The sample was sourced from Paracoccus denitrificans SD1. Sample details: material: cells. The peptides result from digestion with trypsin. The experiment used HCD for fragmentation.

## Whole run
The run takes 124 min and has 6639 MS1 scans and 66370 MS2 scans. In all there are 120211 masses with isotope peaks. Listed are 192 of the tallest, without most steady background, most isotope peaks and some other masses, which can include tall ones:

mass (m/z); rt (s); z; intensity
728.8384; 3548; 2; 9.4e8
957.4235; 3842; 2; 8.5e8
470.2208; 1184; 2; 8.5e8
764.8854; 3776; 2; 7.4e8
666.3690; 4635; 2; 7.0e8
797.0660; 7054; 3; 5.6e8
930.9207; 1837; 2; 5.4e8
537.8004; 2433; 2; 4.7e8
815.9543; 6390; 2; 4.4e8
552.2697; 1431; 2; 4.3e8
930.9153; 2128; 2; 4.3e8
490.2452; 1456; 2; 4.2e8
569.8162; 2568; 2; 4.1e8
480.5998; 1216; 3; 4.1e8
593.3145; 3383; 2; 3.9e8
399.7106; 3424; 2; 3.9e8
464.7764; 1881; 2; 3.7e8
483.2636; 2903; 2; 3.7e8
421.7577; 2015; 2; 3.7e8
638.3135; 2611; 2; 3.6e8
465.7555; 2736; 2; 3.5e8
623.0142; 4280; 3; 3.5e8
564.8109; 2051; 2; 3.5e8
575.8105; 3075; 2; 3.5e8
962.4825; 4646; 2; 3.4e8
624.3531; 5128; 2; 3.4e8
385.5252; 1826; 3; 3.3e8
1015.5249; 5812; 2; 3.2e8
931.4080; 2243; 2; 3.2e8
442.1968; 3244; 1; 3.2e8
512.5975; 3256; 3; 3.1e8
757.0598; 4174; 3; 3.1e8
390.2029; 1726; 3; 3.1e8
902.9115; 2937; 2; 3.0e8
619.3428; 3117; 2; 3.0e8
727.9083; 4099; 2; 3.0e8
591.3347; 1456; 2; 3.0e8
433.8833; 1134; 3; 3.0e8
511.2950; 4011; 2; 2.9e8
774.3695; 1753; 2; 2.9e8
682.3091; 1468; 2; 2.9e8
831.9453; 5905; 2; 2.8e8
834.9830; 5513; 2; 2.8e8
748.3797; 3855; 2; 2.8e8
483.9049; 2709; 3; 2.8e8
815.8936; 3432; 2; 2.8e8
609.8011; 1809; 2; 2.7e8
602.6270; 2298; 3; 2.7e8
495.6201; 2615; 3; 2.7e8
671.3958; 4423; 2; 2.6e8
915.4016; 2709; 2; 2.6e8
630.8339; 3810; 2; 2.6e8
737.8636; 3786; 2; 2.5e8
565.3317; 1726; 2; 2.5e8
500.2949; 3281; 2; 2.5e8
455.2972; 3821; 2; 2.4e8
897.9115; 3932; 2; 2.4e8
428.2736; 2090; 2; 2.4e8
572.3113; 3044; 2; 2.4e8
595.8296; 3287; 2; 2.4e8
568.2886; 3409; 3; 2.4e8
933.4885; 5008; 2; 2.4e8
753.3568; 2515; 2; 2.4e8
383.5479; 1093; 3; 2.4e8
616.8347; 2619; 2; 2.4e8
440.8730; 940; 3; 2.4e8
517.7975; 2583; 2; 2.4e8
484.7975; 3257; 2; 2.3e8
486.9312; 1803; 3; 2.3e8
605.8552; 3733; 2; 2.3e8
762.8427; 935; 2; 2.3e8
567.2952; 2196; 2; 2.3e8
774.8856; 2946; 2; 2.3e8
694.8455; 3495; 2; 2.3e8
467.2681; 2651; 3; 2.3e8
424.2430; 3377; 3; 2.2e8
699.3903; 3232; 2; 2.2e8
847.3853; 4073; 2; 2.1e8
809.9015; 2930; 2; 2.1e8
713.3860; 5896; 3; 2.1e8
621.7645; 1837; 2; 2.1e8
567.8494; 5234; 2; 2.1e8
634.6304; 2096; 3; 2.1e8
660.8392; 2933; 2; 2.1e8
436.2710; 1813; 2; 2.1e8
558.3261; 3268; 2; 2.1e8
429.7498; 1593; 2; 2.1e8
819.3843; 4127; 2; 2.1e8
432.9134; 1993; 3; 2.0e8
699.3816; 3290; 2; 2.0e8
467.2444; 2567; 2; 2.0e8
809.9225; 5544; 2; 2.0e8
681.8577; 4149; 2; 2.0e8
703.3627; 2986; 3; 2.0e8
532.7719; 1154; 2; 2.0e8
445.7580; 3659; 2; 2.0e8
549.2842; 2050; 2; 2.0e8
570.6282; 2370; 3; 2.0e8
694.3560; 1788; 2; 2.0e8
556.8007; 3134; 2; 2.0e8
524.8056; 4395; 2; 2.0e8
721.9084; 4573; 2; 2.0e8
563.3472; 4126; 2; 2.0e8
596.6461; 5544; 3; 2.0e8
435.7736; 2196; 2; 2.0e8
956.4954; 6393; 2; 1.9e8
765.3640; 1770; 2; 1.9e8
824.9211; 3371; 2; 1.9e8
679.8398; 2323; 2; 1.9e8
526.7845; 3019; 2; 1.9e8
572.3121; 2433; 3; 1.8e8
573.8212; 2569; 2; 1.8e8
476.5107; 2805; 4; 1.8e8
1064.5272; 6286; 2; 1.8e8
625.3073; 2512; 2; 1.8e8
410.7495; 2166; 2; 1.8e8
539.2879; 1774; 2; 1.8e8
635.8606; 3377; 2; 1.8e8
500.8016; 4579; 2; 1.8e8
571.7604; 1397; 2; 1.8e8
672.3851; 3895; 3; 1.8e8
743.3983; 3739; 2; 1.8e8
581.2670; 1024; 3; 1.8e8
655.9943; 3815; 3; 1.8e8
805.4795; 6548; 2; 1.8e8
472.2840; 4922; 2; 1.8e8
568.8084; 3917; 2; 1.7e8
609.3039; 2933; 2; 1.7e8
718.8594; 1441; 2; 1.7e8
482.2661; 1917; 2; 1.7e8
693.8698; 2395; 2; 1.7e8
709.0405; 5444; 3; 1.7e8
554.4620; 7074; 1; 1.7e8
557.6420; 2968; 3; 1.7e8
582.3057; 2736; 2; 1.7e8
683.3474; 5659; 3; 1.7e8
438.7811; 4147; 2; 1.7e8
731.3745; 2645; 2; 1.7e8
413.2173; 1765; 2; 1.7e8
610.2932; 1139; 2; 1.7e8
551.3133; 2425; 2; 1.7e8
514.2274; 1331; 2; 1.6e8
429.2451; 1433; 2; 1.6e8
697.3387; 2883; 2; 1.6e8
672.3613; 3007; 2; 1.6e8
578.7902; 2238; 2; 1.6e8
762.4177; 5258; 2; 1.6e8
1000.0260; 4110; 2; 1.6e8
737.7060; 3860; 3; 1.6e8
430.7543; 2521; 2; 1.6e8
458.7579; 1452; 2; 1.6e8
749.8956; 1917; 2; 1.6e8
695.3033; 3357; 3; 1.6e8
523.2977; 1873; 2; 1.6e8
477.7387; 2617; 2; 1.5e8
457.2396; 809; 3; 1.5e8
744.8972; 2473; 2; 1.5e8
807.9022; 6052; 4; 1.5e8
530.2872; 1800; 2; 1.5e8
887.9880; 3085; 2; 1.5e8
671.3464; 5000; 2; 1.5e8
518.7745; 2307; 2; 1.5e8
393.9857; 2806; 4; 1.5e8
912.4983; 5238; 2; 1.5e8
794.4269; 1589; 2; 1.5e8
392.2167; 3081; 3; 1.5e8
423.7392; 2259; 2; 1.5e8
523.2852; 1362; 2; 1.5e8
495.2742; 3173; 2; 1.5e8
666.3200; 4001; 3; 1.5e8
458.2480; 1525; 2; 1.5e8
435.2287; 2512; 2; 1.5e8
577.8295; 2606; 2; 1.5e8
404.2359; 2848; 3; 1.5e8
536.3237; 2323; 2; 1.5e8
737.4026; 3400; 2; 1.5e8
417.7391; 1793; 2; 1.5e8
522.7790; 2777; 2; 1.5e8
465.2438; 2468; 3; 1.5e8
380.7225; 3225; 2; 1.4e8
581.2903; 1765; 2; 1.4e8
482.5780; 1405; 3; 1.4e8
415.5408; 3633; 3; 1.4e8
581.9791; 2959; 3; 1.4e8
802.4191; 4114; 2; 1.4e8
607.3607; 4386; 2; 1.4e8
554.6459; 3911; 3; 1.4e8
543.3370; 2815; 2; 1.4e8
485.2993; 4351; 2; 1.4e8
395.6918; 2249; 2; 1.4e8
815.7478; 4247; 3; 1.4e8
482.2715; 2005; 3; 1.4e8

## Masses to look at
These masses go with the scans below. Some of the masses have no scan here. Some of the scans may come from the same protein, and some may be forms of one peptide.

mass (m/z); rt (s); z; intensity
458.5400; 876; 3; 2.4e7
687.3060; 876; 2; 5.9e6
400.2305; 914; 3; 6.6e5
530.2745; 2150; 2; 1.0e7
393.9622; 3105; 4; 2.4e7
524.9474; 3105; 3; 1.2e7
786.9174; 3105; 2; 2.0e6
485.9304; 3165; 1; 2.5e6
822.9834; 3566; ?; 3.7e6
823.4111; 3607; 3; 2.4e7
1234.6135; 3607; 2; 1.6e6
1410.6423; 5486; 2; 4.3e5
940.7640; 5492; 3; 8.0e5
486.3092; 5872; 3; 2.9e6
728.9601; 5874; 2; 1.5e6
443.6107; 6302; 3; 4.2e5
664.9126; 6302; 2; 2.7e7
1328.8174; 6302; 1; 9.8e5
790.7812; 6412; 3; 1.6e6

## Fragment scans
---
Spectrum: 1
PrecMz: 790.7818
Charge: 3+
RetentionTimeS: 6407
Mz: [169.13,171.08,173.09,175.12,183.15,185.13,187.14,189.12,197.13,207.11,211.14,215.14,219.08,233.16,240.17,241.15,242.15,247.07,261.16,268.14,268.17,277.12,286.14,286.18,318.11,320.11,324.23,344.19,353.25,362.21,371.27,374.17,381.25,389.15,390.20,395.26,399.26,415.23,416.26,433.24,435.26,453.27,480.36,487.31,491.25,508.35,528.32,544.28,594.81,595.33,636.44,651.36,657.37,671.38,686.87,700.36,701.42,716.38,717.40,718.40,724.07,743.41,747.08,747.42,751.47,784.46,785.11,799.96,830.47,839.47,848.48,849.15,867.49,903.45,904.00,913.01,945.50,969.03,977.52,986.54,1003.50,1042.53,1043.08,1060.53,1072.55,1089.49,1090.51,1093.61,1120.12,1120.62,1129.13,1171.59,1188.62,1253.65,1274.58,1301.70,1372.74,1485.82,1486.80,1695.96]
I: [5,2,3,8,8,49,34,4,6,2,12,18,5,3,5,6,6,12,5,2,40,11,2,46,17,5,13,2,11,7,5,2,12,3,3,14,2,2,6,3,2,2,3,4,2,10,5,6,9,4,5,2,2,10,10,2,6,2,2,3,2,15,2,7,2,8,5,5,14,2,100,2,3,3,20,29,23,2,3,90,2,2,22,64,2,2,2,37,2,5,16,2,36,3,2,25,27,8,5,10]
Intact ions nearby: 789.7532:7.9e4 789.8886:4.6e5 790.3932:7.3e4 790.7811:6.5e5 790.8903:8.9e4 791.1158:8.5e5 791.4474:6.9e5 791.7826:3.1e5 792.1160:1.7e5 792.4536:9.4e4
Candidate sequences:
  IATLFEPLLALKN[Deamidated]DETLAGLAR	very strong
Source protein: Helicase domain protein (Pden_1828, A1B331)
Peaks accounted for: 173.09 -> internal-AT, 175.12 -> y1, 183.15 -> internal-PL-CO, 185.13 -> b2, 187.14 -> internal-TL-CO, 197.13 -> internal-TL-H2O, 211.14 -> internal-PL, 215.14 -> internal-TL, 233.16 -> internal-LF-CO, 242.15 -> internal-LAG, 261.16 -> internal-LF, 268.17 -> b3-H2O, 277.12 -> internal-FE, 286.18 -> b3, 324.23 -> internal-PLL, 344.19 -> internal-TLF-H2O, 362.21 -> internal-TLF, 371.27 -> a4, 374.17 -> internal-FEP, 381.25 -> b4-H2O, 390.20 -> internal-LFE, 395.26 -> internal-PLLA, 399.26 -> b4, 416.26 -> y4, 433.24 -> internal-ATLF, 491.25 -> internal-TLFE, 508.35 -> internal-PLLAL, 528.32 -> b5-H2O, 594.81 -> y11^2+, 636.44 -> internal-PLLALK, 651.36 -> y12^2+, 657.37 -> b6-H2O, 686.87 -> y13^2+, 701.42 -> y7, 743.41 -> y14^2+, 785.11 -> precursor-NH3^3+, 799.96 -> y15^2+, 830.47 -> y8, 839.47 -> y16-H2O^2+, 848.48 -> y16^2+, 867.49 -> b8-H2O, 904.00 -> y17-H2O^2+, 913.01 -> y17^2+, 945.50 -> y9, 969.03 -> b18-H2O^2+, 986.54 -> y18^2+, 1043.08 -> y19^2+, 1060.53 -> y10, 1093.61 -> y20^2+, 1120.12 -> y21-H2O^2+, 1129.13 -> y21^2+, 1171.59 -> y11-NH3, 1188.62 -> y11, 1301.70 -> y12, 1372.74 -> y13, 1485.82 -> y14, 1695.96 -> y16

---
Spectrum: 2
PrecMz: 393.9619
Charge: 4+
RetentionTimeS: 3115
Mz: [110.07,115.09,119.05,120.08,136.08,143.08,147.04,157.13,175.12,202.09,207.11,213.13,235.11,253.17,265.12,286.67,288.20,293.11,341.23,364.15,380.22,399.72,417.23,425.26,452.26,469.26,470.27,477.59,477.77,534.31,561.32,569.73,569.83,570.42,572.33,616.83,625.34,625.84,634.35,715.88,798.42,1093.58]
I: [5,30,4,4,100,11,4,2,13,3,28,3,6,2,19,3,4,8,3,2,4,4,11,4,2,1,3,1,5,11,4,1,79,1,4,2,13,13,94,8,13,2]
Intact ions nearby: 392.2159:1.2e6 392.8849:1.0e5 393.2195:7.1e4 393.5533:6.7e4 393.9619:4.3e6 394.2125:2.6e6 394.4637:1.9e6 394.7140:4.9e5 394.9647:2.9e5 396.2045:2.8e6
Candidate sequences:
  AAYEALRPEFHLR	very strong
Source protein: Helicase domain protein (Pden_1828, A1B331)
Peaks accounted for: 110.07 -> imm(H), 115.09 -> a2, 120.08 -> imm(F), 136.08 -> imm(Y), 143.08 -> b2, 175.12 -> y1, 207.11 -> internal-AY-CO, 213.13 -> y3^2+, 235.11 -> internal-AY, 265.12 -> internal-YE-CO, 286.67 -> y4^2+, 288.20 -> y2, 293.11 -> internal-YE, 341.23 -> internal-ALR, 364.15 -> internal-AYE, 380.22 -> y9^3+, 399.72 -> y6^2+, 425.26 -> y3, 469.26 -> y7-NH3^2+, 470.27 -> internal-EALR, 477.59 -> y11^3+, 477.77 -> y7^2+, 534.31 -> y8^2+, 561.32 -> y9-NH3^2+, 569.83 -> y9^2+, 572.33 -> y4, 625.34 -> y10-H2O^2+, 625.84 -> y10-NH3^2+, 634.35 -> y10^2+, 715.88 -> y11^2+, 798.42 -> y6

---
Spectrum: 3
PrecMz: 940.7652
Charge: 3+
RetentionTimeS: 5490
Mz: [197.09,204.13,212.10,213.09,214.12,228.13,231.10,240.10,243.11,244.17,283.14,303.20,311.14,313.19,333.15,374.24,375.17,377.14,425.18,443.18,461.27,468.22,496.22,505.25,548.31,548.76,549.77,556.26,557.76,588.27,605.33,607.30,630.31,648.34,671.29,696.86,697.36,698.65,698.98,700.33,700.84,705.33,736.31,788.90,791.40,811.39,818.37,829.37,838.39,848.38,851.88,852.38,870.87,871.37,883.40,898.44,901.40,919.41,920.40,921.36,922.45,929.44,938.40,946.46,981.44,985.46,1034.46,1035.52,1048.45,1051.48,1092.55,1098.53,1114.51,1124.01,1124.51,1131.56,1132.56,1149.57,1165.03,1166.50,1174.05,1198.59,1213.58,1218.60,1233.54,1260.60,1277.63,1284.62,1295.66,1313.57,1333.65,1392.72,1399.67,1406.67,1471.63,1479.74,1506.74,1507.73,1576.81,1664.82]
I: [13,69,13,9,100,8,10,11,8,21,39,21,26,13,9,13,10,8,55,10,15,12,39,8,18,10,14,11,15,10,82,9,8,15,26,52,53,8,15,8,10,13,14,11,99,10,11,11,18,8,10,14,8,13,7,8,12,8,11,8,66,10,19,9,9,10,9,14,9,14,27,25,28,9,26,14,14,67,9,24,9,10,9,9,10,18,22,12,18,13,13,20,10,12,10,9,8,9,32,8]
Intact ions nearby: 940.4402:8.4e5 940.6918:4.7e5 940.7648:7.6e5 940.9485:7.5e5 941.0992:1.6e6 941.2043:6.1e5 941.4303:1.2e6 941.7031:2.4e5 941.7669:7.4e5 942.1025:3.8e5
Candidate sequences:
  FYNAPDTELDFTEQGGLMWGSSAVGK	very strong
Source protein: Helicase domain protein (Pden_1828, A1B331)
Peaks accounted for: 204.13 -> y2, 213.09 -> internal-PD, 228.13 -> internal-GGL, 231.10 -> internal-TE, 243.11 -> internal-QGG, 283.14 -> a2, 303.20 -> y3, 311.14 -> b2, 374.24 -> y4, 425.18 -> b3, 443.18 -> internal-PDTE, 461.27 -> y5, 468.22 -> a4, 496.22 -> b4, 548.31 -> y6, 556.26 -> internal-PDTEL, 605.33 -> y7, 630.31 -> y13-H2O^2+, 671.29 -> internal-PDTELD, 791.40 -> y8, 921.36 -> b8-NH3, 922.45 -> y9, 938.40 -> b8, 1034.46 -> b9-NH3, 1035.52 -> y10, 1051.48 -> b9, 1092.55 -> y11, 1114.51 -> y21^2+, 1131.56 -> y12-H2O, 1132.56 -> y12-H2O 13C, 1149.57 -> y12, 1166.50 -> b10, 1260.60 -> y13-NH3, 1277.63 -> y13, 1313.57 -> b11, 1406.67 -> y14, 1507.73 -> y15
Probable second peptide in the scan: VNVPNYWNEHADTLEWTLPSPPPEHTFETLPK (4+, m/z 940.46): 214.12 -> b2, 244.17 -> y2, 313.19 -> b3, 1295.66 -> y11, 1392.72 -> y12, 1576.81 -> y14

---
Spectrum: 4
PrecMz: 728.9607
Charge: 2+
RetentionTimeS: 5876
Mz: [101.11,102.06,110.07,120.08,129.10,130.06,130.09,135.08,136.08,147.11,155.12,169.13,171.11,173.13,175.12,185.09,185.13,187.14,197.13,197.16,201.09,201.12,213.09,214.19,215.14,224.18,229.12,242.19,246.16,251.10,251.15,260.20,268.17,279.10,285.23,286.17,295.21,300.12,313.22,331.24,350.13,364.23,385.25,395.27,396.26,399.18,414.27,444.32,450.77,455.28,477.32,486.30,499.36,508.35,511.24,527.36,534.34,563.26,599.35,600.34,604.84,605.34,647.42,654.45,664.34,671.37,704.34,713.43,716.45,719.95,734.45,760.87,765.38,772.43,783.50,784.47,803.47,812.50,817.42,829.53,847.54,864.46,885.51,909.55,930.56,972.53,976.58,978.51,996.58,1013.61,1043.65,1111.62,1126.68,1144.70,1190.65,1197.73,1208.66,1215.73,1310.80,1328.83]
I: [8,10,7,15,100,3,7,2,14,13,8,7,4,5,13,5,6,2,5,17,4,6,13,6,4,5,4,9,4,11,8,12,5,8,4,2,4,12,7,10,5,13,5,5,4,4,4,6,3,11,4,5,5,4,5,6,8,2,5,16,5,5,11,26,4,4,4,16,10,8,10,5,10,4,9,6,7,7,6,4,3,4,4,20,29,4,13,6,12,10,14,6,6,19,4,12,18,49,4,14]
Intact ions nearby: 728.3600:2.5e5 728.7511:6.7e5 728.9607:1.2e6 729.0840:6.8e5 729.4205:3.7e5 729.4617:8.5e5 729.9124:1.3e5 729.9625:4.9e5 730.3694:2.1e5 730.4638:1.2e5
Candidate sequences:
  KIATLFEPLLALK	very strong
Source protein: Helicase domain protein (Pden_1828, A1B331)
Peaks accounted for: 101.11 -> a1, 102.06 -> imm(E), 120.08 -> imm(F), 129.10 -> y1-H2O, 130.09 -> y1-NH3, 147.11 -> y1, 214.19 -> a2, 224.18 -> b2-H2O, 242.19 -> b2, 260.20 -> y2, 268.17 -> internal-IAT-H2O, 285.23 -> a3, 286.17 -> internal-IAT, 295.21 -> b3-H2O, 313.22 -> b3, 331.24 -> y3, 395.27 -> internal-PLLA, 396.26 -> b4-H2O, 414.27 -> b4, 444.32 -> y4, 450.77 -> b8^2+, 499.36 -> a5, 508.35 -> internal-PLLAL, 527.36 -> b5, 654.45 -> y6, 719.95 -> precursor-H2O^2+, 783.50 -> y7, 803.47 -> b7, 930.56 -> y8, 996.58 -> b9-NH3, 1013.61 -> b9, 1043.65 -> y9, 1126.68 -> b10, 1144.70 -> y10, 1197.73 -> b11, 1215.73 -> y11, 1310.80 -> b12, 1328.83 -> y12
Probable second peptide in the scan: LHLLGISLEPDSPVLNTPLR (3+, m/z 728.75): 175.12 -> y1, 251.15 -> b2, 364.23 -> b3, 385.25 -> y3, 477.32 -> b4, 486.30 -> y4, 534.34 -> b5, 600.34 -> y5, 647.42 -> b6, 713.43 -> y6, 734.45 -> b7, 812.50 -> y7, 847.54 -> b8, 909.55 -> y8, 976.58 -> b9, 1208.66 -> y11

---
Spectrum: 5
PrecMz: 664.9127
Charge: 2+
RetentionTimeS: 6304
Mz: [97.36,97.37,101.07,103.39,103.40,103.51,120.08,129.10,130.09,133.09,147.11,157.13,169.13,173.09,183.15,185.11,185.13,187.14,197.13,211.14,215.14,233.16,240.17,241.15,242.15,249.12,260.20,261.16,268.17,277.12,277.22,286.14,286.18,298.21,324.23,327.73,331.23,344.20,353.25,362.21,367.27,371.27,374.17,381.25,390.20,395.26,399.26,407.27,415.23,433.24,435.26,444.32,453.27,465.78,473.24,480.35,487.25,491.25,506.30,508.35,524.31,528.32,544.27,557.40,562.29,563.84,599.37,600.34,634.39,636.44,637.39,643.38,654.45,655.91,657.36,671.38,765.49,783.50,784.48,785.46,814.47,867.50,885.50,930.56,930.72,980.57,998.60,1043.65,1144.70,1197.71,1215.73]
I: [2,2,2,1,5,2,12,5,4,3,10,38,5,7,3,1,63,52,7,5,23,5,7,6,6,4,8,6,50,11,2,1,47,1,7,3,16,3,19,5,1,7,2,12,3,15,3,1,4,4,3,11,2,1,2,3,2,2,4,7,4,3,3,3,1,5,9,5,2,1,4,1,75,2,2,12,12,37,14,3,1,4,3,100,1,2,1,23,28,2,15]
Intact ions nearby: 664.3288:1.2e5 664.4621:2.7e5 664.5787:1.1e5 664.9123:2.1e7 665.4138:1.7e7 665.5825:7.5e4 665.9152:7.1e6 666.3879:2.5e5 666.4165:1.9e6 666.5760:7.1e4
Compared with scan 4, this peptide measures about 128.10 Da lighter. Shared peaks include that scan's y3, y4, y6, y7, y8, y9, y10 and y11. Moved by the same mass: that scan's b3 to 185.13 (b2 here), b4 to 286.18 (b3 here), b5 to 399.26 (b4 here), b9 to 885.50 (b8 here), b10 to 998.60 (b9 here).
Candidate sequences:
  IATLFEPLLALK	very strong
Source protein: Helicase domain protein (Pden_1828, A1B331)
Peaks accounted for: 120.08 -> imm(F), 129.10 -> y1-H2O, 130.09 -> y1-NH3, 147.11 -> y1, 157.13 -> a2, 173.09 -> internal-AT, 183.15 -> internal-PL-CO, 185.13 -> b2, 187.14 -> internal-TL-CO, 197.13 -> internal-TL-H2O, 211.14 -> internal-PL, 215.14 -> internal-TL, 233.16 -> internal-LF-CO, 249.12 -> internal-FE-CO, 260.20 -> y2, 261.16 -> internal-LF, 268.17 -> b3-H2O, 277.12 -> internal-FE, 286.18 -> b3, 298.21 -> internal-LLA, 324.23 -> internal-PLL, 327.73 -> y6^2+, 331.23 -> y3, 344.20 -> internal-TLF-H2O, 362.21 -> internal-TLF, 371.27 -> a4, 374.17 -> internal-FEP, 381.25 -> b4-H2O, 390.20 -> internal-LFE, 395.26 -> internal-PLLA, 399.26 -> b4, 433.24 -> internal-ATLF, 444.32 -> y4, 453.27 -> internal-EPLL, 465.78 -> y8^2+, 487.25 -> internal-LFEP, 491.25 -> internal-TLFE, 508.35 -> internal-PLLAL, 528.32 -> b5-H2O, 557.40 -> y5, 563.84 -> y10-H2O^2+, 599.37 -> y11-H2O^2+, 654.45 -> y6, 655.91 -> precursor-H2O^2+, 657.36 -> b6-H2O, 765.49 -> y7-H2O, 783.50 -> y7, 867.50 -> b8-H2O, 885.50 -> b8, 930.56 -> y8, 980.57 -> b9-H2O, 998.60 -> b9, 1043.65 -> y9, 1144.70 -> y10, 1197.71 -> y11-H2O, 1215.73 -> y11

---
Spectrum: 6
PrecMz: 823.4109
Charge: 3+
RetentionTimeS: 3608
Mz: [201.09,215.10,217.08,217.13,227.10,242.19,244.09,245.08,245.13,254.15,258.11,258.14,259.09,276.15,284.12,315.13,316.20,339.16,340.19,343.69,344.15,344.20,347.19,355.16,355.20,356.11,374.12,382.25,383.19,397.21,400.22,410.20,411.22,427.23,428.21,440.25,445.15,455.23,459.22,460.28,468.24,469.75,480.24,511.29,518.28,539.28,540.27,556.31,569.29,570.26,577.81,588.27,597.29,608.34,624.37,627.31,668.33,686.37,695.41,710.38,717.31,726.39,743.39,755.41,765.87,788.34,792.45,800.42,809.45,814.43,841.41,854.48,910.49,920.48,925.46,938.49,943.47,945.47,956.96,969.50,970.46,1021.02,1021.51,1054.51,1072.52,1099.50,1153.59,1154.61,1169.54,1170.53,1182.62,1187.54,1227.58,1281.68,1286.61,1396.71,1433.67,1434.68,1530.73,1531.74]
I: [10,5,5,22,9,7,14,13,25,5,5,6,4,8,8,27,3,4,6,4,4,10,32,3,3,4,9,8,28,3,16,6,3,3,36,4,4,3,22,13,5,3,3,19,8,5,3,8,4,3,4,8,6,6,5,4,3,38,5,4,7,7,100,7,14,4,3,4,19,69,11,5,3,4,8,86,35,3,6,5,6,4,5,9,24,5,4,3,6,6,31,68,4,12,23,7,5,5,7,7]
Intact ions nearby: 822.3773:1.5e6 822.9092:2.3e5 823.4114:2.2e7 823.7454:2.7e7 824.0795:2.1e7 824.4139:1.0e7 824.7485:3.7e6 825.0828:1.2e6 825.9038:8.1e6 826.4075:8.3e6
Candidate sequences:
  GGEALKPGVEPFVDEEAGPEIAEK	very strong
Source protein: Helicase domain protein (Pden_1828, A1B331)
Peaks accounted for: 201.09 -> internal-EA, 215.10 -> internal-VD, 217.08 -> internal-DE-CO, 217.13 -> internal-PF-CO, 227.10 -> internal-EP, 242.19 -> internal-LK, 244.09 -> b3, 245.08 -> internal-DE, 245.13 -> internal-PF, 254.15 -> internal-PGV, 258.11 -> internal-GEA, 258.14 -> y2-H2O, 259.09 -> internal-EE, 276.15 -> y2, 284.12 -> internal-GPE, 315.13 -> b4, 340.19 -> internal-PEI, 343.69 -> y6^2+, 344.15 -> internal-VDE, 344.20 -> internal-PFV, 347.19 -> y3, 355.16 -> internal-EAGP, 356.11 -> internal-DEE-H2O, 374.12 -> internal-DEE, 382.25 -> internal-KPGV, 383.19 -> internal-PGVE, 397.21 -> internal-GPEI, 400.22 -> a5, 410.20 -> b5-H2O, 411.22 -> internal-PEIA, 428.21 -> b5, 445.15 -> internal-DEEA, 459.22 -> internal-PFVD, 460.28 -> y4, 469.75 -> b10^2+, 480.24 -> internal-PGVEP, 518.28 -> b11^2+, 539.28 -> b6-NH3, 540.27 -> internal-PEIAE, 556.31 -> b6, 588.27 -> internal-PFVDE, 627.31 -> internal-PGVEPF, 686.37 -> y6, 710.38 -> b8, 717.31 -> internal-PFVDEE, 743.39 -> y7, 765.87 -> y14^2+, 809.45 -> b9, 814.43 -> y8, 910.49 -> a10, 920.48 -> b10-H2O, 925.46 -> y9-H2O, 938.49 -> b10, 943.47 -> y9, 956.96 -> y18^2+, 1021.02 -> y19^2+, 1054.51 -> y10-H2O, 1072.52 -> y10, 1169.54 -> y11-H2O, 1170.53 -> y11-H2O 13C, 1182.62 -> b12, 1187.54 -> y11, 1281.68 -> b13, 1286.61 -> y12, 1396.71 -> b14, 1433.67 -> y13, 1434.68 -> y13 13C, 1530.73 -> y14, 1531.74 -> y14 13C

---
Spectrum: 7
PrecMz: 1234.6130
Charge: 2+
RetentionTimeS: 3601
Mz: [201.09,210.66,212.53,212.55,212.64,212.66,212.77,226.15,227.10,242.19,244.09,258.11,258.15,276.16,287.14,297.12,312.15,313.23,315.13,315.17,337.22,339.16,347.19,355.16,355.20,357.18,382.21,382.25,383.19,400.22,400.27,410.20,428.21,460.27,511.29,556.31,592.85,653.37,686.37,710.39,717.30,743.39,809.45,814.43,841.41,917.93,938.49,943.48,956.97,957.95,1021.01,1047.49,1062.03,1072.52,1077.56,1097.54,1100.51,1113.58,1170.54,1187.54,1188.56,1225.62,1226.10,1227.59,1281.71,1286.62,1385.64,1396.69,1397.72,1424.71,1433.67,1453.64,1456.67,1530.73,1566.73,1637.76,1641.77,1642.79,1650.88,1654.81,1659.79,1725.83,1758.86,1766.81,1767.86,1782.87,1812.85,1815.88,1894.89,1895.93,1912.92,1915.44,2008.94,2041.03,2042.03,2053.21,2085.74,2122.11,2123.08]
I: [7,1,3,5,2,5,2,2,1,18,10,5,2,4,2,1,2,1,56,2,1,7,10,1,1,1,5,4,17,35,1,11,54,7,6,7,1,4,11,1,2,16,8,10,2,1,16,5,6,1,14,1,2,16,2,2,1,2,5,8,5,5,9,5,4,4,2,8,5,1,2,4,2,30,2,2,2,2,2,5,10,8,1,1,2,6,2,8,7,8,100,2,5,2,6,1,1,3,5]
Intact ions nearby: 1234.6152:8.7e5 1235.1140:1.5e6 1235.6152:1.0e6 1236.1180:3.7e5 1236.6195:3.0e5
Same neutral mass as scan 6, in a different charge state and at about the same time. Recurring here: scan 6's y9, y10, y11, y12, y13, y14, y18^2+ and y19^2+.
Candidate sequences:
  GGEALKPGVEPFVDEEAGPEIAEK	very strong
Source protein: Helicase domain protein (Pden_1828, A1B331)
Peaks accounted for: 201.09 -> internal-EA, 226.15 -> internal-KP, 227.10 -> internal-EP, 242.19 -> internal-LK, 244.09 -> b3, 258.11 -> internal-GEA, 258.15 -> y2-H2O, 276.16 -> y2, 287.14 -> a4, 297.12 -> b4-H2O, 313.23 -> internal-ALK, 315.13 -> b4, 347.19 -> y3, 355.16 -> internal-EAGP, 382.25 -> internal-KPGV, 383.19 -> internal-PGVE, 400.22 -> a5, 410.20 -> b5-H2O, 428.21 -> b5, 460.27 -> y4, 556.31 -> b6, 653.37 -> b7, 686.37 -> y6, 710.39 -> b8, 743.39 -> y7, 809.45 -> b9, 814.43 -> y8, 938.49 -> b10, 943.48 -> y9, 956.97 -> y18^2+, 1021.01 -> y19^2+, 1072.52 -> y10, 1077.56 -> y20^2+, 1170.54 -> y11-NH3, 1187.54 -> y11, 1225.62 -> precursor-H2O^2+, 1226.10 -> precursor-NH3^2+, 1281.71 -> b13, 1286.62 -> y12, 1396.69 -> b14, 1433.67 -> y13, 1530.73 -> y14, 1637.76 -> b16-NH3, 1641.77 -> y15-H2O, 1654.81 -> b16, 1659.79 -> y15, 1725.83 -> b17, 1758.86 -> y16, 1782.87 -> b18, 1815.88 -> y17, 1894.89 -> y18-H2O, 1912.92 -> y18, 2008.94 -> b20, 2041.03 -> y19

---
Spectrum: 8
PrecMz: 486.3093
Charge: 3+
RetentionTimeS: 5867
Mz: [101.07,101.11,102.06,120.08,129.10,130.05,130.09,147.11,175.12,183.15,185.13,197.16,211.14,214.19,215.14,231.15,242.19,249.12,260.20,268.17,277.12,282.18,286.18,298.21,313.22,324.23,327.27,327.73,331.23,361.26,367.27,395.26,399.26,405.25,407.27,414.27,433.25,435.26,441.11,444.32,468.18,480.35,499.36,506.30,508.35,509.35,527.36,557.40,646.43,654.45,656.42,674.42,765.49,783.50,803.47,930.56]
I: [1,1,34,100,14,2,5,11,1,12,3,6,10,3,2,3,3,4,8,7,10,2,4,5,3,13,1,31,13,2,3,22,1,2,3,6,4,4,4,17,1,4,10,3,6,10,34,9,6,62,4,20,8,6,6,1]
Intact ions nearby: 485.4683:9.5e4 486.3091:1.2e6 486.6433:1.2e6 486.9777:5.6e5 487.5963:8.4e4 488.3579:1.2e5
Same neutral mass as scan 4, in a different charge state and at about the same time. Recurring here: that scan's b7, y1, y2, y3, y4, y6, y7 and y8.
Candidate sequences:
  KIATLFEPLLALK	very strong
Source protein: Helicase domain protein (Pden_1828, A1B331)
Peaks accounted for: 101.11 -> a1, 102.06 -> imm(E), 120.08 -> imm(F), 129.10 -> y1-H2O, 130.09 -> y1-NH3, 147.11 -> y1, 183.15 -> internal-PL-CO, 185.13 -> internal-IA, 211.14 -> internal-PL, 214.19 -> a2, 215.14 -> internal-TL, 242.19 -> b2, 249.12 -> internal-FE-CO, 260.20 -> y2, 268.17 -> internal-IAT-H2O, 277.12 -> internal-FE, 286.18 -> internal-IAT, 298.21 -> internal-LLA, 313.22 -> b3, 324.23 -> internal-PLL, 327.73 -> y6^2+, 331.23 -> y3, 395.26 -> internal-PLLA, 399.26 -> internal-IATL, 414.27 -> b4, 433.25 -> internal-ATLF, 444.32 -> y4, 499.36 -> a5, 508.35 -> internal-PLLAL, 509.35 -> b5-H2O, 527.36 -> b5, 557.40 -> y5, 646.43 -> a6, 654.45 -> y6, 656.42 -> b6-H2O, 674.42 -> b6, 765.49 -> y7-H2O, 783.50 -> y7, 803.47 -> b7, 930.56 -> y8

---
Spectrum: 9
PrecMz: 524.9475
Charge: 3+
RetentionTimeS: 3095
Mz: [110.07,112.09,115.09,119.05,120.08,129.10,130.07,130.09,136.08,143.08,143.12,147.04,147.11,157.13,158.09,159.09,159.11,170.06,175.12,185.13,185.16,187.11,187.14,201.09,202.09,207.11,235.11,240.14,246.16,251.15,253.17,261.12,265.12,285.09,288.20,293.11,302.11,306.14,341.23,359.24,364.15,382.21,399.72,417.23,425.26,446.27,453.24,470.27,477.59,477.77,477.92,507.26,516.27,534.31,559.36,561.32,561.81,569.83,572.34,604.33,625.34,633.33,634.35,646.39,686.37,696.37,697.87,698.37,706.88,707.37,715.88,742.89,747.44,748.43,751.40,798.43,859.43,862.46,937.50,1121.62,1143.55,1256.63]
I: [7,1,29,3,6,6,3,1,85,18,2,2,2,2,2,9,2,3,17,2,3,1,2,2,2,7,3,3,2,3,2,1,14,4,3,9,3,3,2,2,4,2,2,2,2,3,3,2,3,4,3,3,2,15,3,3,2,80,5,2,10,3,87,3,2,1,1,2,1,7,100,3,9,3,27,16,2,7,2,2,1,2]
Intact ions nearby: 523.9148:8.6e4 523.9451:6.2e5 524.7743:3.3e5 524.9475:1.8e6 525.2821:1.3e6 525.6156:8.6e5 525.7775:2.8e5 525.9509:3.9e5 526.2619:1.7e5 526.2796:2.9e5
Same neutral mass as scan 2, in a different charge state and at about the same time. The peaks in common include that scan's y6, y6^2+, y7^2+, y8^2+, y9^2+, y10^2+, y11^2+ and y11^3+.
Candidate sequences:
  AAYEALRPEFHLR	very strong
Source protein: Helicase domain protein (Pden_1828, A1B331)
Peaks accounted for: 110.07 -> imm(H), 112.09 -> imm(R-NH3), 115.09 -> a2, 120.08 -> imm(F), 136.08 -> imm(Y), 143.08 -> b2, 157.13 -> internal-AL-CO, 158.09 -> y1-NH3, 175.12 -> y1, 185.13 -> internal-AL, 201.09 -> internal-EA, 207.11 -> internal-AY-CO, 235.11 -> internal-AY, 265.12 -> internal-YE-CO, 288.20 -> y2, 293.11 -> internal-YE, 306.14 -> b3, 341.23 -> internal-ALR, 364.15 -> internal-AYE, 399.72 -> y6^2+, 425.26 -> y3, 470.27 -> internal-EALR, 477.59 -> y11^3+, 477.77 -> y7^2+, 477.92 -> y11^3+ 13C, 534.31 -> y8^2+, 561.32 -> y9-NH3^2+, 569.83 -> y9^2+, 625.34 -> y10-H2O^2+, 634.35 -> y10^2+, 706.88 -> y11-H2O^2+, 707.37 -> y11-NH3^2+, 715.88 -> y11^2+, 742.89 -> y12-NH3^2+, 751.40 -> y12^2+, 798.43 -> y6, 937.50 -> y7-NH3, 1121.62 -> y9-NH3
Probable second peptide in the scan: WDTSSLIAR (2+, m/z 524.77): 246.16 -> y2, 302.11 -> b2, 359.24 -> y3, 559.36 -> y5, 646.39 -> y6, 747.44 -> y7, 862.46 -> y8

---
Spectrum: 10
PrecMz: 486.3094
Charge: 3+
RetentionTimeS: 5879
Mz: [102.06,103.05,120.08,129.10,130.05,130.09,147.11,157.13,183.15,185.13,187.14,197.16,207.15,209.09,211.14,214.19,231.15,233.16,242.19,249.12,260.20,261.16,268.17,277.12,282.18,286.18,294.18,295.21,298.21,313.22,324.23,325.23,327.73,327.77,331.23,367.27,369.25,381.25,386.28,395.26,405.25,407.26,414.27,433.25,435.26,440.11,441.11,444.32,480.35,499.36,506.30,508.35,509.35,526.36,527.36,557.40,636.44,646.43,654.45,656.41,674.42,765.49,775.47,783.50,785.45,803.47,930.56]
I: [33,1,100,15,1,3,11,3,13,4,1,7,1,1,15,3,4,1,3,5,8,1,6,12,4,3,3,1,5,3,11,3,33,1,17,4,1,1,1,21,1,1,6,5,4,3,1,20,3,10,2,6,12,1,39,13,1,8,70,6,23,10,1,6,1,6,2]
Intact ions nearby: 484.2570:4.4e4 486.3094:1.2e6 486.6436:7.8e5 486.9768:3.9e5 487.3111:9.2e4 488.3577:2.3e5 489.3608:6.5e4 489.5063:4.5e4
The same precursor as scan 8 and at about the same time. Shared peaks include scan 8's y2, y3, y4, y5, y6, y6^2+, y7 and y8.
Candidate sequences:
  KIATLFEPLLALK	very strong
Source protein: Helicase domain protein (Pden_1828, A1B331)
Peaks accounted for: 102.06 -> imm(E), 120.08 -> imm(F), 129.10 -> y1-H2O, 130.09 -> y1-NH3, 147.11 -> y1, 157.13 -> internal-IA-CO, 183.15 -> internal-PL-CO, 185.13 -> internal-IA, 211.14 -> internal-PL, 214.19 -> a2, 233.16 -> internal-LF-CO, 242.19 -> b2, 249.12 -> internal-FE-CO, 260.20 -> y2, 261.16 -> internal-LF, 268.17 -> internal-IAT-H2O, 277.12 -> internal-FE, 286.18 -> internal-IAT, 295.21 -> b3-H2O, 298.21 -> internal-LLA, 313.22 -> b3, 324.23 -> internal-PLL, 327.73 -> y6^2+, 331.23 -> y3, 386.28 -> a4, 395.26 -> internal-PLLA, 414.27 -> b4, 433.25 -> internal-ATLF, 444.32 -> y4, 499.36 -> a5, 508.35 -> internal-PLLAL, 509.35 -> b5-H2O, 527.36 -> b5, 557.40 -> y5, 646.43 -> a6, 654.45 -> y6, 656.41 -> b6-H2O, 674.42 -> b6, 765.49 -> y7-H2O, 775.47 -> a7, 783.50 -> y7, 785.45 -> b7-H2O, 803.47 -> b7, 930.56 -> y8

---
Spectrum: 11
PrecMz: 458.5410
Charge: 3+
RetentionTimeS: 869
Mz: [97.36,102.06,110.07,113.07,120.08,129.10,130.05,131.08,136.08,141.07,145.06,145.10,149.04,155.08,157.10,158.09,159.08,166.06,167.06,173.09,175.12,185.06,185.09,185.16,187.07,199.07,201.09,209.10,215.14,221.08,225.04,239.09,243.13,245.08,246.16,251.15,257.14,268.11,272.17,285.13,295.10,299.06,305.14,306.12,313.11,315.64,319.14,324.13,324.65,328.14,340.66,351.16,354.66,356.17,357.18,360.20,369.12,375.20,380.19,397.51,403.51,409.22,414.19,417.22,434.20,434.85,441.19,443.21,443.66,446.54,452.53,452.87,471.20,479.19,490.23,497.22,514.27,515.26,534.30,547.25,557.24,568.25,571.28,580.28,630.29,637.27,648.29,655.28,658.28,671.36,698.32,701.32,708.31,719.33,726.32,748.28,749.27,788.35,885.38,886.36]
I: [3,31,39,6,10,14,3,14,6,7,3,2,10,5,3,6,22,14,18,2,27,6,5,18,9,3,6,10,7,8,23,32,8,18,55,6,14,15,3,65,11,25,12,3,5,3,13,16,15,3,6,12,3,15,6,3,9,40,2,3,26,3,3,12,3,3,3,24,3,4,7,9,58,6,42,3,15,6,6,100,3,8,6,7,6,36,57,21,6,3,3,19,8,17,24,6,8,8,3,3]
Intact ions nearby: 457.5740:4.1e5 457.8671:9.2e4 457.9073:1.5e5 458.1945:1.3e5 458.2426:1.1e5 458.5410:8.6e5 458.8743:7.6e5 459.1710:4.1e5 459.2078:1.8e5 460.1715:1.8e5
Candidate sequences:
  FHADPSATGDEAR	very strong
Source protein: Helicase domain protein (Pden_1828, A1B331)
Peaks accounted for: 102.06 -> imm(E), 110.07 -> imm(H), 120.08 -> imm(F), 131.08 -> internal-SA-CO, 141.07 -> internal-SA-H2O, 145.10 -> internal-AT-CO, 155.08 -> internal-AT-H2O, 157.10 -> internal-PS-CO, 158.09 -> y1-NH3, 159.08 -> internal-SA, 173.09 -> internal-AT, 175.12 -> y1, 185.09 -> internal-PS, 187.07 -> internal-AD, 201.09 -> internal-EA, 209.10 -> internal-HA, 245.08 -> internal-DE, 246.16 -> y2, 257.14 -> a2, 285.13 -> b2, 315.64 -> y6-H2O^2+, 319.14 -> b6-H2O^2+, 324.13 -> internal-HAD, 324.65 -> y6^2+, 328.14 -> b6^2+, 351.16 -> y7-H2O^2+, 354.66 -> b7-H2O^2+, 356.17 -> b3, 375.20 -> y3, 414.19 -> b8^2+, 443.21 -> y9-H2O^2+, 452.53 -> precursor-H2O^3+, 452.87 -> precursor-H2O^3+ 13C, 471.20 -> b4, 490.23 -> y4, 547.25 -> y5, 568.25 -> b5, 637.27 -> b6-H2O, 648.29 -> y6, 655.28 -> b6, 698.32 -> a7, 701.32 -> y7-H2O, 708.31 -> b7-H2O, 719.33 -> y7, 726.32 -> b7, 788.35 -> y8-H2O

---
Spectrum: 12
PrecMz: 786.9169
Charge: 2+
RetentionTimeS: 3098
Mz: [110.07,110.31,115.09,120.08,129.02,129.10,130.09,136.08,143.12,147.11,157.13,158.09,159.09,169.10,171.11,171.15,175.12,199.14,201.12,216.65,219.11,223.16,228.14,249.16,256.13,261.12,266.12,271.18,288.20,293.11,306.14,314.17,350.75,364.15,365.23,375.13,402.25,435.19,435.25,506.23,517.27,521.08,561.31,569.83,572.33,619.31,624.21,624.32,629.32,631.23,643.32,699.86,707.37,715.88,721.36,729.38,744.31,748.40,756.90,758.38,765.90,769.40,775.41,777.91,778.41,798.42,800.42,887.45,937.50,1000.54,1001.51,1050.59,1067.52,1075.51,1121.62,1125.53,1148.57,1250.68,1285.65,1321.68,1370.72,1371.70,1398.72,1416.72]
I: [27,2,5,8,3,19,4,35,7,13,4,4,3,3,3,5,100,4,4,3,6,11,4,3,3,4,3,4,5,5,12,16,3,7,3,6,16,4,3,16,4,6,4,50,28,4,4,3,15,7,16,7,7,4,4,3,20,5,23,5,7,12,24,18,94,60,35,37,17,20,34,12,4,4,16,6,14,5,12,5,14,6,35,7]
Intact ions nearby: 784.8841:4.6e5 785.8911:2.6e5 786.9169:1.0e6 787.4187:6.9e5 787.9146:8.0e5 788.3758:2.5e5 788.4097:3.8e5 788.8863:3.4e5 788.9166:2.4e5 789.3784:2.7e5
The same neutral mass as scan 2, in a different charge state and at about the same time. Recurring here: scan 2's y1, y2, y4, y6, y9^2+ and y11^2+.
Candidate sequences:
  AAYEALRPEFHLR	very strong
Source protein: Helicase domain protein (Pden_1828, A1B331)
Peaks accounted for: 110.07 -> imm(H), 115.09 -> a2, 120.08 -> imm(F), 136.08 -> imm(Y), 158.09 -> y1-NH3, 175.12 -> y1, 271.18 -> y2-NH3, 288.20 -> y2, 293.11 -> internal-YE, 306.14 -> b3, 314.17 -> internal-EAL, 364.15 -> internal-AYE, 435.19 -> b4, 506.23 -> b5, 561.31 -> y9-NH3^2+, 569.83 -> y9^2+, 572.33 -> y4, 619.31 -> b6, 624.32 -> internal-PEFHL, 643.32 -> b11^2+, 699.86 -> b12^2+, 707.37 -> y11-NH3^2+, 715.88 -> y11^2+, 758.38 -> b7-NH3, 775.41 -> b7, 777.91 -> precursor-H2O^2+, 778.41 -> precursor-NH3^2+, 798.42 -> y6, 937.50 -> y7-NH3, 1001.51 -> b9, 1050.59 -> y8-NH3, 1121.62 -> y9-NH3, 1148.57 -> b10, 1250.68 -> y10-NH3, 1285.65 -> b11, 1370.72 -> a12, 1398.72 -> b12

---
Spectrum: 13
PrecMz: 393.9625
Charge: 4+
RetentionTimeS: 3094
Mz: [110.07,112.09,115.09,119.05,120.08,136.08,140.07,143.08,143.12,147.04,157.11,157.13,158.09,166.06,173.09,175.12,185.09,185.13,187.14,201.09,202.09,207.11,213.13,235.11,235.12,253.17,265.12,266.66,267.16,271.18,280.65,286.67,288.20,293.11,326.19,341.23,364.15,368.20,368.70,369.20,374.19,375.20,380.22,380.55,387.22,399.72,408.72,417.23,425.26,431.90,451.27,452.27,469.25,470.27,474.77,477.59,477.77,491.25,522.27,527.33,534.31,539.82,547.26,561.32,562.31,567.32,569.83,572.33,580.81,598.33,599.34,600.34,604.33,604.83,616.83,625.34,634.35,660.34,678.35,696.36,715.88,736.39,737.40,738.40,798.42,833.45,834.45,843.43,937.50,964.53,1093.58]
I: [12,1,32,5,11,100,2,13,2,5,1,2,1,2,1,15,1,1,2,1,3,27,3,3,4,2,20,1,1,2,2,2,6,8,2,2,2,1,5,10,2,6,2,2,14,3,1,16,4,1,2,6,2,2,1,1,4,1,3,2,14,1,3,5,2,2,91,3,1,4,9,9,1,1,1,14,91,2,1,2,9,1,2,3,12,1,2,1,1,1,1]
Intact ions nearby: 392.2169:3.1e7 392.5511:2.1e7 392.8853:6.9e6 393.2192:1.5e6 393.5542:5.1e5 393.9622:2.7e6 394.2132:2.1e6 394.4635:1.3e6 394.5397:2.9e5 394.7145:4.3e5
The same neutral mass as scan 9, at another charge and at about the same time. The peaks in common include scan 9's y6, y6^2+, y7^2+, y8^2+, y9^2+, y10^2+, y11^2+ and y11^3+.
Candidate sequences:
  AAYEALRPEFHLR	very strong
Source protein: Helicase domain protein (Pden_1828, A1B331)
Peaks accounted for: 110.07 -> imm(H), 112.09 -> imm(R-NH3), 115.09 -> a2, 120.08 -> imm(F), 136.08 -> imm(Y), 143.08 -> b2, 157.11 -> y1-H2O, 157.13 -> internal-AL-CO, 158.09 -> y1-NH3, 173.09 -> internal-EA-CO, 175.12 -> y1, 185.13 -> internal-AL, 201.09 -> internal-EA, 207.11 -> internal-AY-CO, 213.13 -> y3^2+, 235.11 -> internal-AY, 265.12 -> internal-YE-CO, 271.18 -> y2-NH3, 286.67 -> y4^2+, 288.20 -> y2, 293.11 -> internal-YE, 341.23 -> internal-ALR, 364.15 -> internal-AYE, 380.22 -> y9^3+, 380.55 -> y9^3+ 13C, 399.72 -> y6^2+, 425.26 -> y3, 469.25 -> y7-NH3^2+, 477.59 -> y11^3+, 477.77 -> y7^2+, 534.31 -> y8^2+, 561.32 -> y9-NH3^2+, 569.83 -> y9^2+, 572.33 -> y4, 625.34 -> y10-H2O^2+, 634.35 -> y10^2+, 715.88 -> y11^2+, 798.42 -> y6, 937.50 -> y7-NH3

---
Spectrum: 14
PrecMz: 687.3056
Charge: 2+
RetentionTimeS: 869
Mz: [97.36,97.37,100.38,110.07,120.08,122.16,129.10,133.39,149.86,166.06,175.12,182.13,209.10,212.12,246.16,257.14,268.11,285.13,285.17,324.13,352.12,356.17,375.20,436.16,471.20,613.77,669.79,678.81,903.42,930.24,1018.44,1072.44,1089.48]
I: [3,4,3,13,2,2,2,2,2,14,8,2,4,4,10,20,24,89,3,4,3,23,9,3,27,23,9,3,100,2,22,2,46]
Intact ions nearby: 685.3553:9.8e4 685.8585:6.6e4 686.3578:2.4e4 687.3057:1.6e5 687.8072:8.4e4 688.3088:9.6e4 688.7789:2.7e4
The same neutral mass as scan 11, in a different charge state and at about the same time. Recurring here: scan 11's b2, b3, b4, y1, y2 and y3.
Candidate sequences:
  FHADPSATGDEAR	very strong
Source protein: Helicase domain protein (Pden_1828, A1B331)
Peaks accounted for: 110.07 -> imm(H), 120.08 -> imm(F), 175.12 -> y1, 209.10 -> internal-HA, 246.16 -> y2, 257.14 -> a2, 285.13 -> b2, 324.13 -> internal-HAD, 356.17 -> b3, 375.20 -> y3, 471.20 -> b4, 613.77 -> y12^2+, 903.42 -> y9, 1018.44 -> y10, 1089.48 -> y11

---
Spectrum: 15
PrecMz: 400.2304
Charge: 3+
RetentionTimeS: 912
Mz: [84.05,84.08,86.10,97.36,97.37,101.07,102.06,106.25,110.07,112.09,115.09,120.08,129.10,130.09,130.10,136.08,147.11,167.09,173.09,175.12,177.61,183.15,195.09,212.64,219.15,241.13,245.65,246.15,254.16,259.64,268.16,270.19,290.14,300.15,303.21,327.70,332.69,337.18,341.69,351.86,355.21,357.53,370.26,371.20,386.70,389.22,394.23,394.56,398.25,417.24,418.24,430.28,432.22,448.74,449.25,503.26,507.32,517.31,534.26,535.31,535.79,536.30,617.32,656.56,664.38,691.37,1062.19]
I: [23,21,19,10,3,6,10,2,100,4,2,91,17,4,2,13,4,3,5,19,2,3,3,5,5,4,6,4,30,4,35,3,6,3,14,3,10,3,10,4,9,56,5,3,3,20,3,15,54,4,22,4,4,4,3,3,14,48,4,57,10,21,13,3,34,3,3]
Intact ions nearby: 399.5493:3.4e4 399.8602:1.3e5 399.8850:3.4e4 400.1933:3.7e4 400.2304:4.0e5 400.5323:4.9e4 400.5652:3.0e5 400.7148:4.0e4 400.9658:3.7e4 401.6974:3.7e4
Candidate sequences:
  RLQHFVDRK	very strong
Source protein: Helicase domain protein (Pden_1828, A1B331)
Peaks accounted for: 84.05 -> imm(Q-NH3), 84.08 -> imm(K-NH3), 86.10 -> imm(L/I), 101.07 -> imm(Q), 110.07 -> imm(H), 112.09 -> imm(R-NH3), 120.08 -> imm(F), 129.10 -> y1-H2O, 130.09 -> y1-NH3, 147.11 -> y1, 259.64 -> b4-NH3^2+, 268.16 -> b4^2+, 270.19 -> b2, 303.21 -> y2, 332.69 -> y5^2+, 341.69 -> b5^2+, 370.26 -> a3, 371.20 -> internal-VDR, 394.23 -> precursor-H2O^3+, 394.56 -> precursor-NH3^3+, 398.25 -> b3, 418.24 -> y3, 448.74 -> b7^2+, 507.32 -> a4, 517.31 -> y4, 535.31 -> b4, 664.38 -> y5

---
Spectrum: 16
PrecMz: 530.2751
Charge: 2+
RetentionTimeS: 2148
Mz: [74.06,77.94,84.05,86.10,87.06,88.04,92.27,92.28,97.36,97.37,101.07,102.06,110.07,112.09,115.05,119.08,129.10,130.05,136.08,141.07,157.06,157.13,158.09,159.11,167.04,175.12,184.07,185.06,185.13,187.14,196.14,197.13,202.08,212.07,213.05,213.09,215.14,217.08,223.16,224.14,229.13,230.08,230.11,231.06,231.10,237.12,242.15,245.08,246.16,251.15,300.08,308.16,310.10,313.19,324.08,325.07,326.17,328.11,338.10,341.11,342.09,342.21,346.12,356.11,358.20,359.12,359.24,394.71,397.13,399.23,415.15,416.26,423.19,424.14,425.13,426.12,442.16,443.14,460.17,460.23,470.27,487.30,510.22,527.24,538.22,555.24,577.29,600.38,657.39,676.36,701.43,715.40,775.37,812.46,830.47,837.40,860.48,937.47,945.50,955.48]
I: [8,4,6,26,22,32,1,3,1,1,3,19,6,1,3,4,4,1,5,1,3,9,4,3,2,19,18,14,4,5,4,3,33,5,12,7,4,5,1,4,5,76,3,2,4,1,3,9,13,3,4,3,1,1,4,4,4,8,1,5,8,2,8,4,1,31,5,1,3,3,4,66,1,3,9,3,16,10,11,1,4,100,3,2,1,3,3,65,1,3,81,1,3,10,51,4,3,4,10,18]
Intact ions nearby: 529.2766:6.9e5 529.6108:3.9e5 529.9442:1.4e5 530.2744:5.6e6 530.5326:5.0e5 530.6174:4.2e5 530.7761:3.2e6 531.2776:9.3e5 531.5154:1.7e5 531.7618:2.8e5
Against scan 1, this peptide measures about 1310.79 Da lighter. The peaks in common include scan 1's y1, y4, y7, y8 and y9.
Candidate sequences:
  NDETLAGLAR	very strong
Source protein: Helicase domain protein (Pden_1828, A1B331)
Peaks accounted for: 74.06 -> imm(T), 84.05 -> imm(E-H2O), 86.10 -> imm(L/I), 87.06 -> a1, 88.04 -> imm(D), 102.06 -> imm(E), 112.09 -> imm(R-NH3), 157.13 -> internal-LA-CO, 158.09 -> y1-NH3, 175.12 -> y1, 185.13 -> internal-LA, 187.14 -> internal-TL-CO, 197.13 -> internal-TL-H2O, 202.08 -> a2, 212.07 -> b2-H2O, 213.05 -> b2-NH3, 213.09 -> internal-ET-H2O, 215.14 -> internal-TL, 217.08 -> internal-DE-CO, 229.13 -> y2-NH3, 230.08 -> b2, 231.10 -> internal-ET, 242.15 -> internal-LAG, 245.08 -> internal-DE, 246.16 -> y2, 313.19 -> internal-AGLA, 328.11 -> internal-DET-H2O, 341.11 -> b3-H2O, 342.09 -> b3-NH3, 342.21 -> y3-NH3, 346.12 -> internal-DET, 359.12 -> b3, 359.24 -> y3, 399.23 -> y4-NH3, 416.26 -> y4, 442.16 -> b4-H2O, 443.14 -> b4-NH3, 460.17 -> b4, 470.27 -> y5-NH3, 487.30 -> y5, 555.24 -> b5-H2O, 600.38 -> y6, 701.43 -> y7, 812.46 -> y8-H2O, 830.47 -> y8, 945.50 -> y9

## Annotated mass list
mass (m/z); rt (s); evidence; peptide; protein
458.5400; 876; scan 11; FHADPSATGDEAR; Helicase domain protein (A1B331)
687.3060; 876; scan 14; FHADPSATGDEAR; Helicase domain protein (A1B331)
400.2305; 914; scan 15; RLQHFVDRK; Helicase domain protein (A1B331)
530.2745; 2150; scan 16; NDETLAGLAR; Helicase domain protein (A1B331)
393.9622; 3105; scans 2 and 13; AAYEALRPEFHLR; Helicase domain protein (A1B331)
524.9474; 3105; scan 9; AAYEALRPEFHLR; Helicase domain protein (A1B331)
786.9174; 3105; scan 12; AAYEALRPEFHLR; Helicase domain protein (A1B331)
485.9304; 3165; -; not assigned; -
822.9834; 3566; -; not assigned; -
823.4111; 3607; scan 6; GGEALKPGVEPFVDEEAGPEIAEK; Helicase domain protein (A1B331)
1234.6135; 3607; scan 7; GGEALKPGVEPFVDEEAGPEIAEK; Helicase domain protein (A1B331)
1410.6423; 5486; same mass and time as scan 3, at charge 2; FYNAPDTELDFTEQGGLMWGSSAVGK; Helicase domain protein (A1B331)
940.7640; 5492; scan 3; FYNAPDTELDFTEQGGLMWGSSAVGK; Helicase domain protein (A1B331)
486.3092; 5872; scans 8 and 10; KIATLFEPLLALK; Helicase domain protein (A1B331)
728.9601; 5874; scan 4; KIATLFEPLLALK; Helicase domain protein (A1B331)
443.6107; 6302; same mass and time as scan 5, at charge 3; IATLFEPLLALK; Helicase domain protein (A1B331)
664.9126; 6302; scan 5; IATLFEPLLALK; Helicase domain protein (A1B331)
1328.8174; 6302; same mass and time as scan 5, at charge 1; IATLFEPLLALK; Helicase domain protein (A1B331)
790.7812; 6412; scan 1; IATLFEPLLALKN[Deamidated]DETLAGLAR; Helicase domain protein (A1B331)

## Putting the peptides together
- Scans 1, 2, 3, 4, 5, 6, 7, 8, 9, 10, 11, 12, 13, 14, 15 and 16: 9 peptides of Helicase domain protein (Pden_1828, A1B331). These scans cover residues 507-519, 524-536, 540-565, 569-592 and 596-626 of its 975 residues.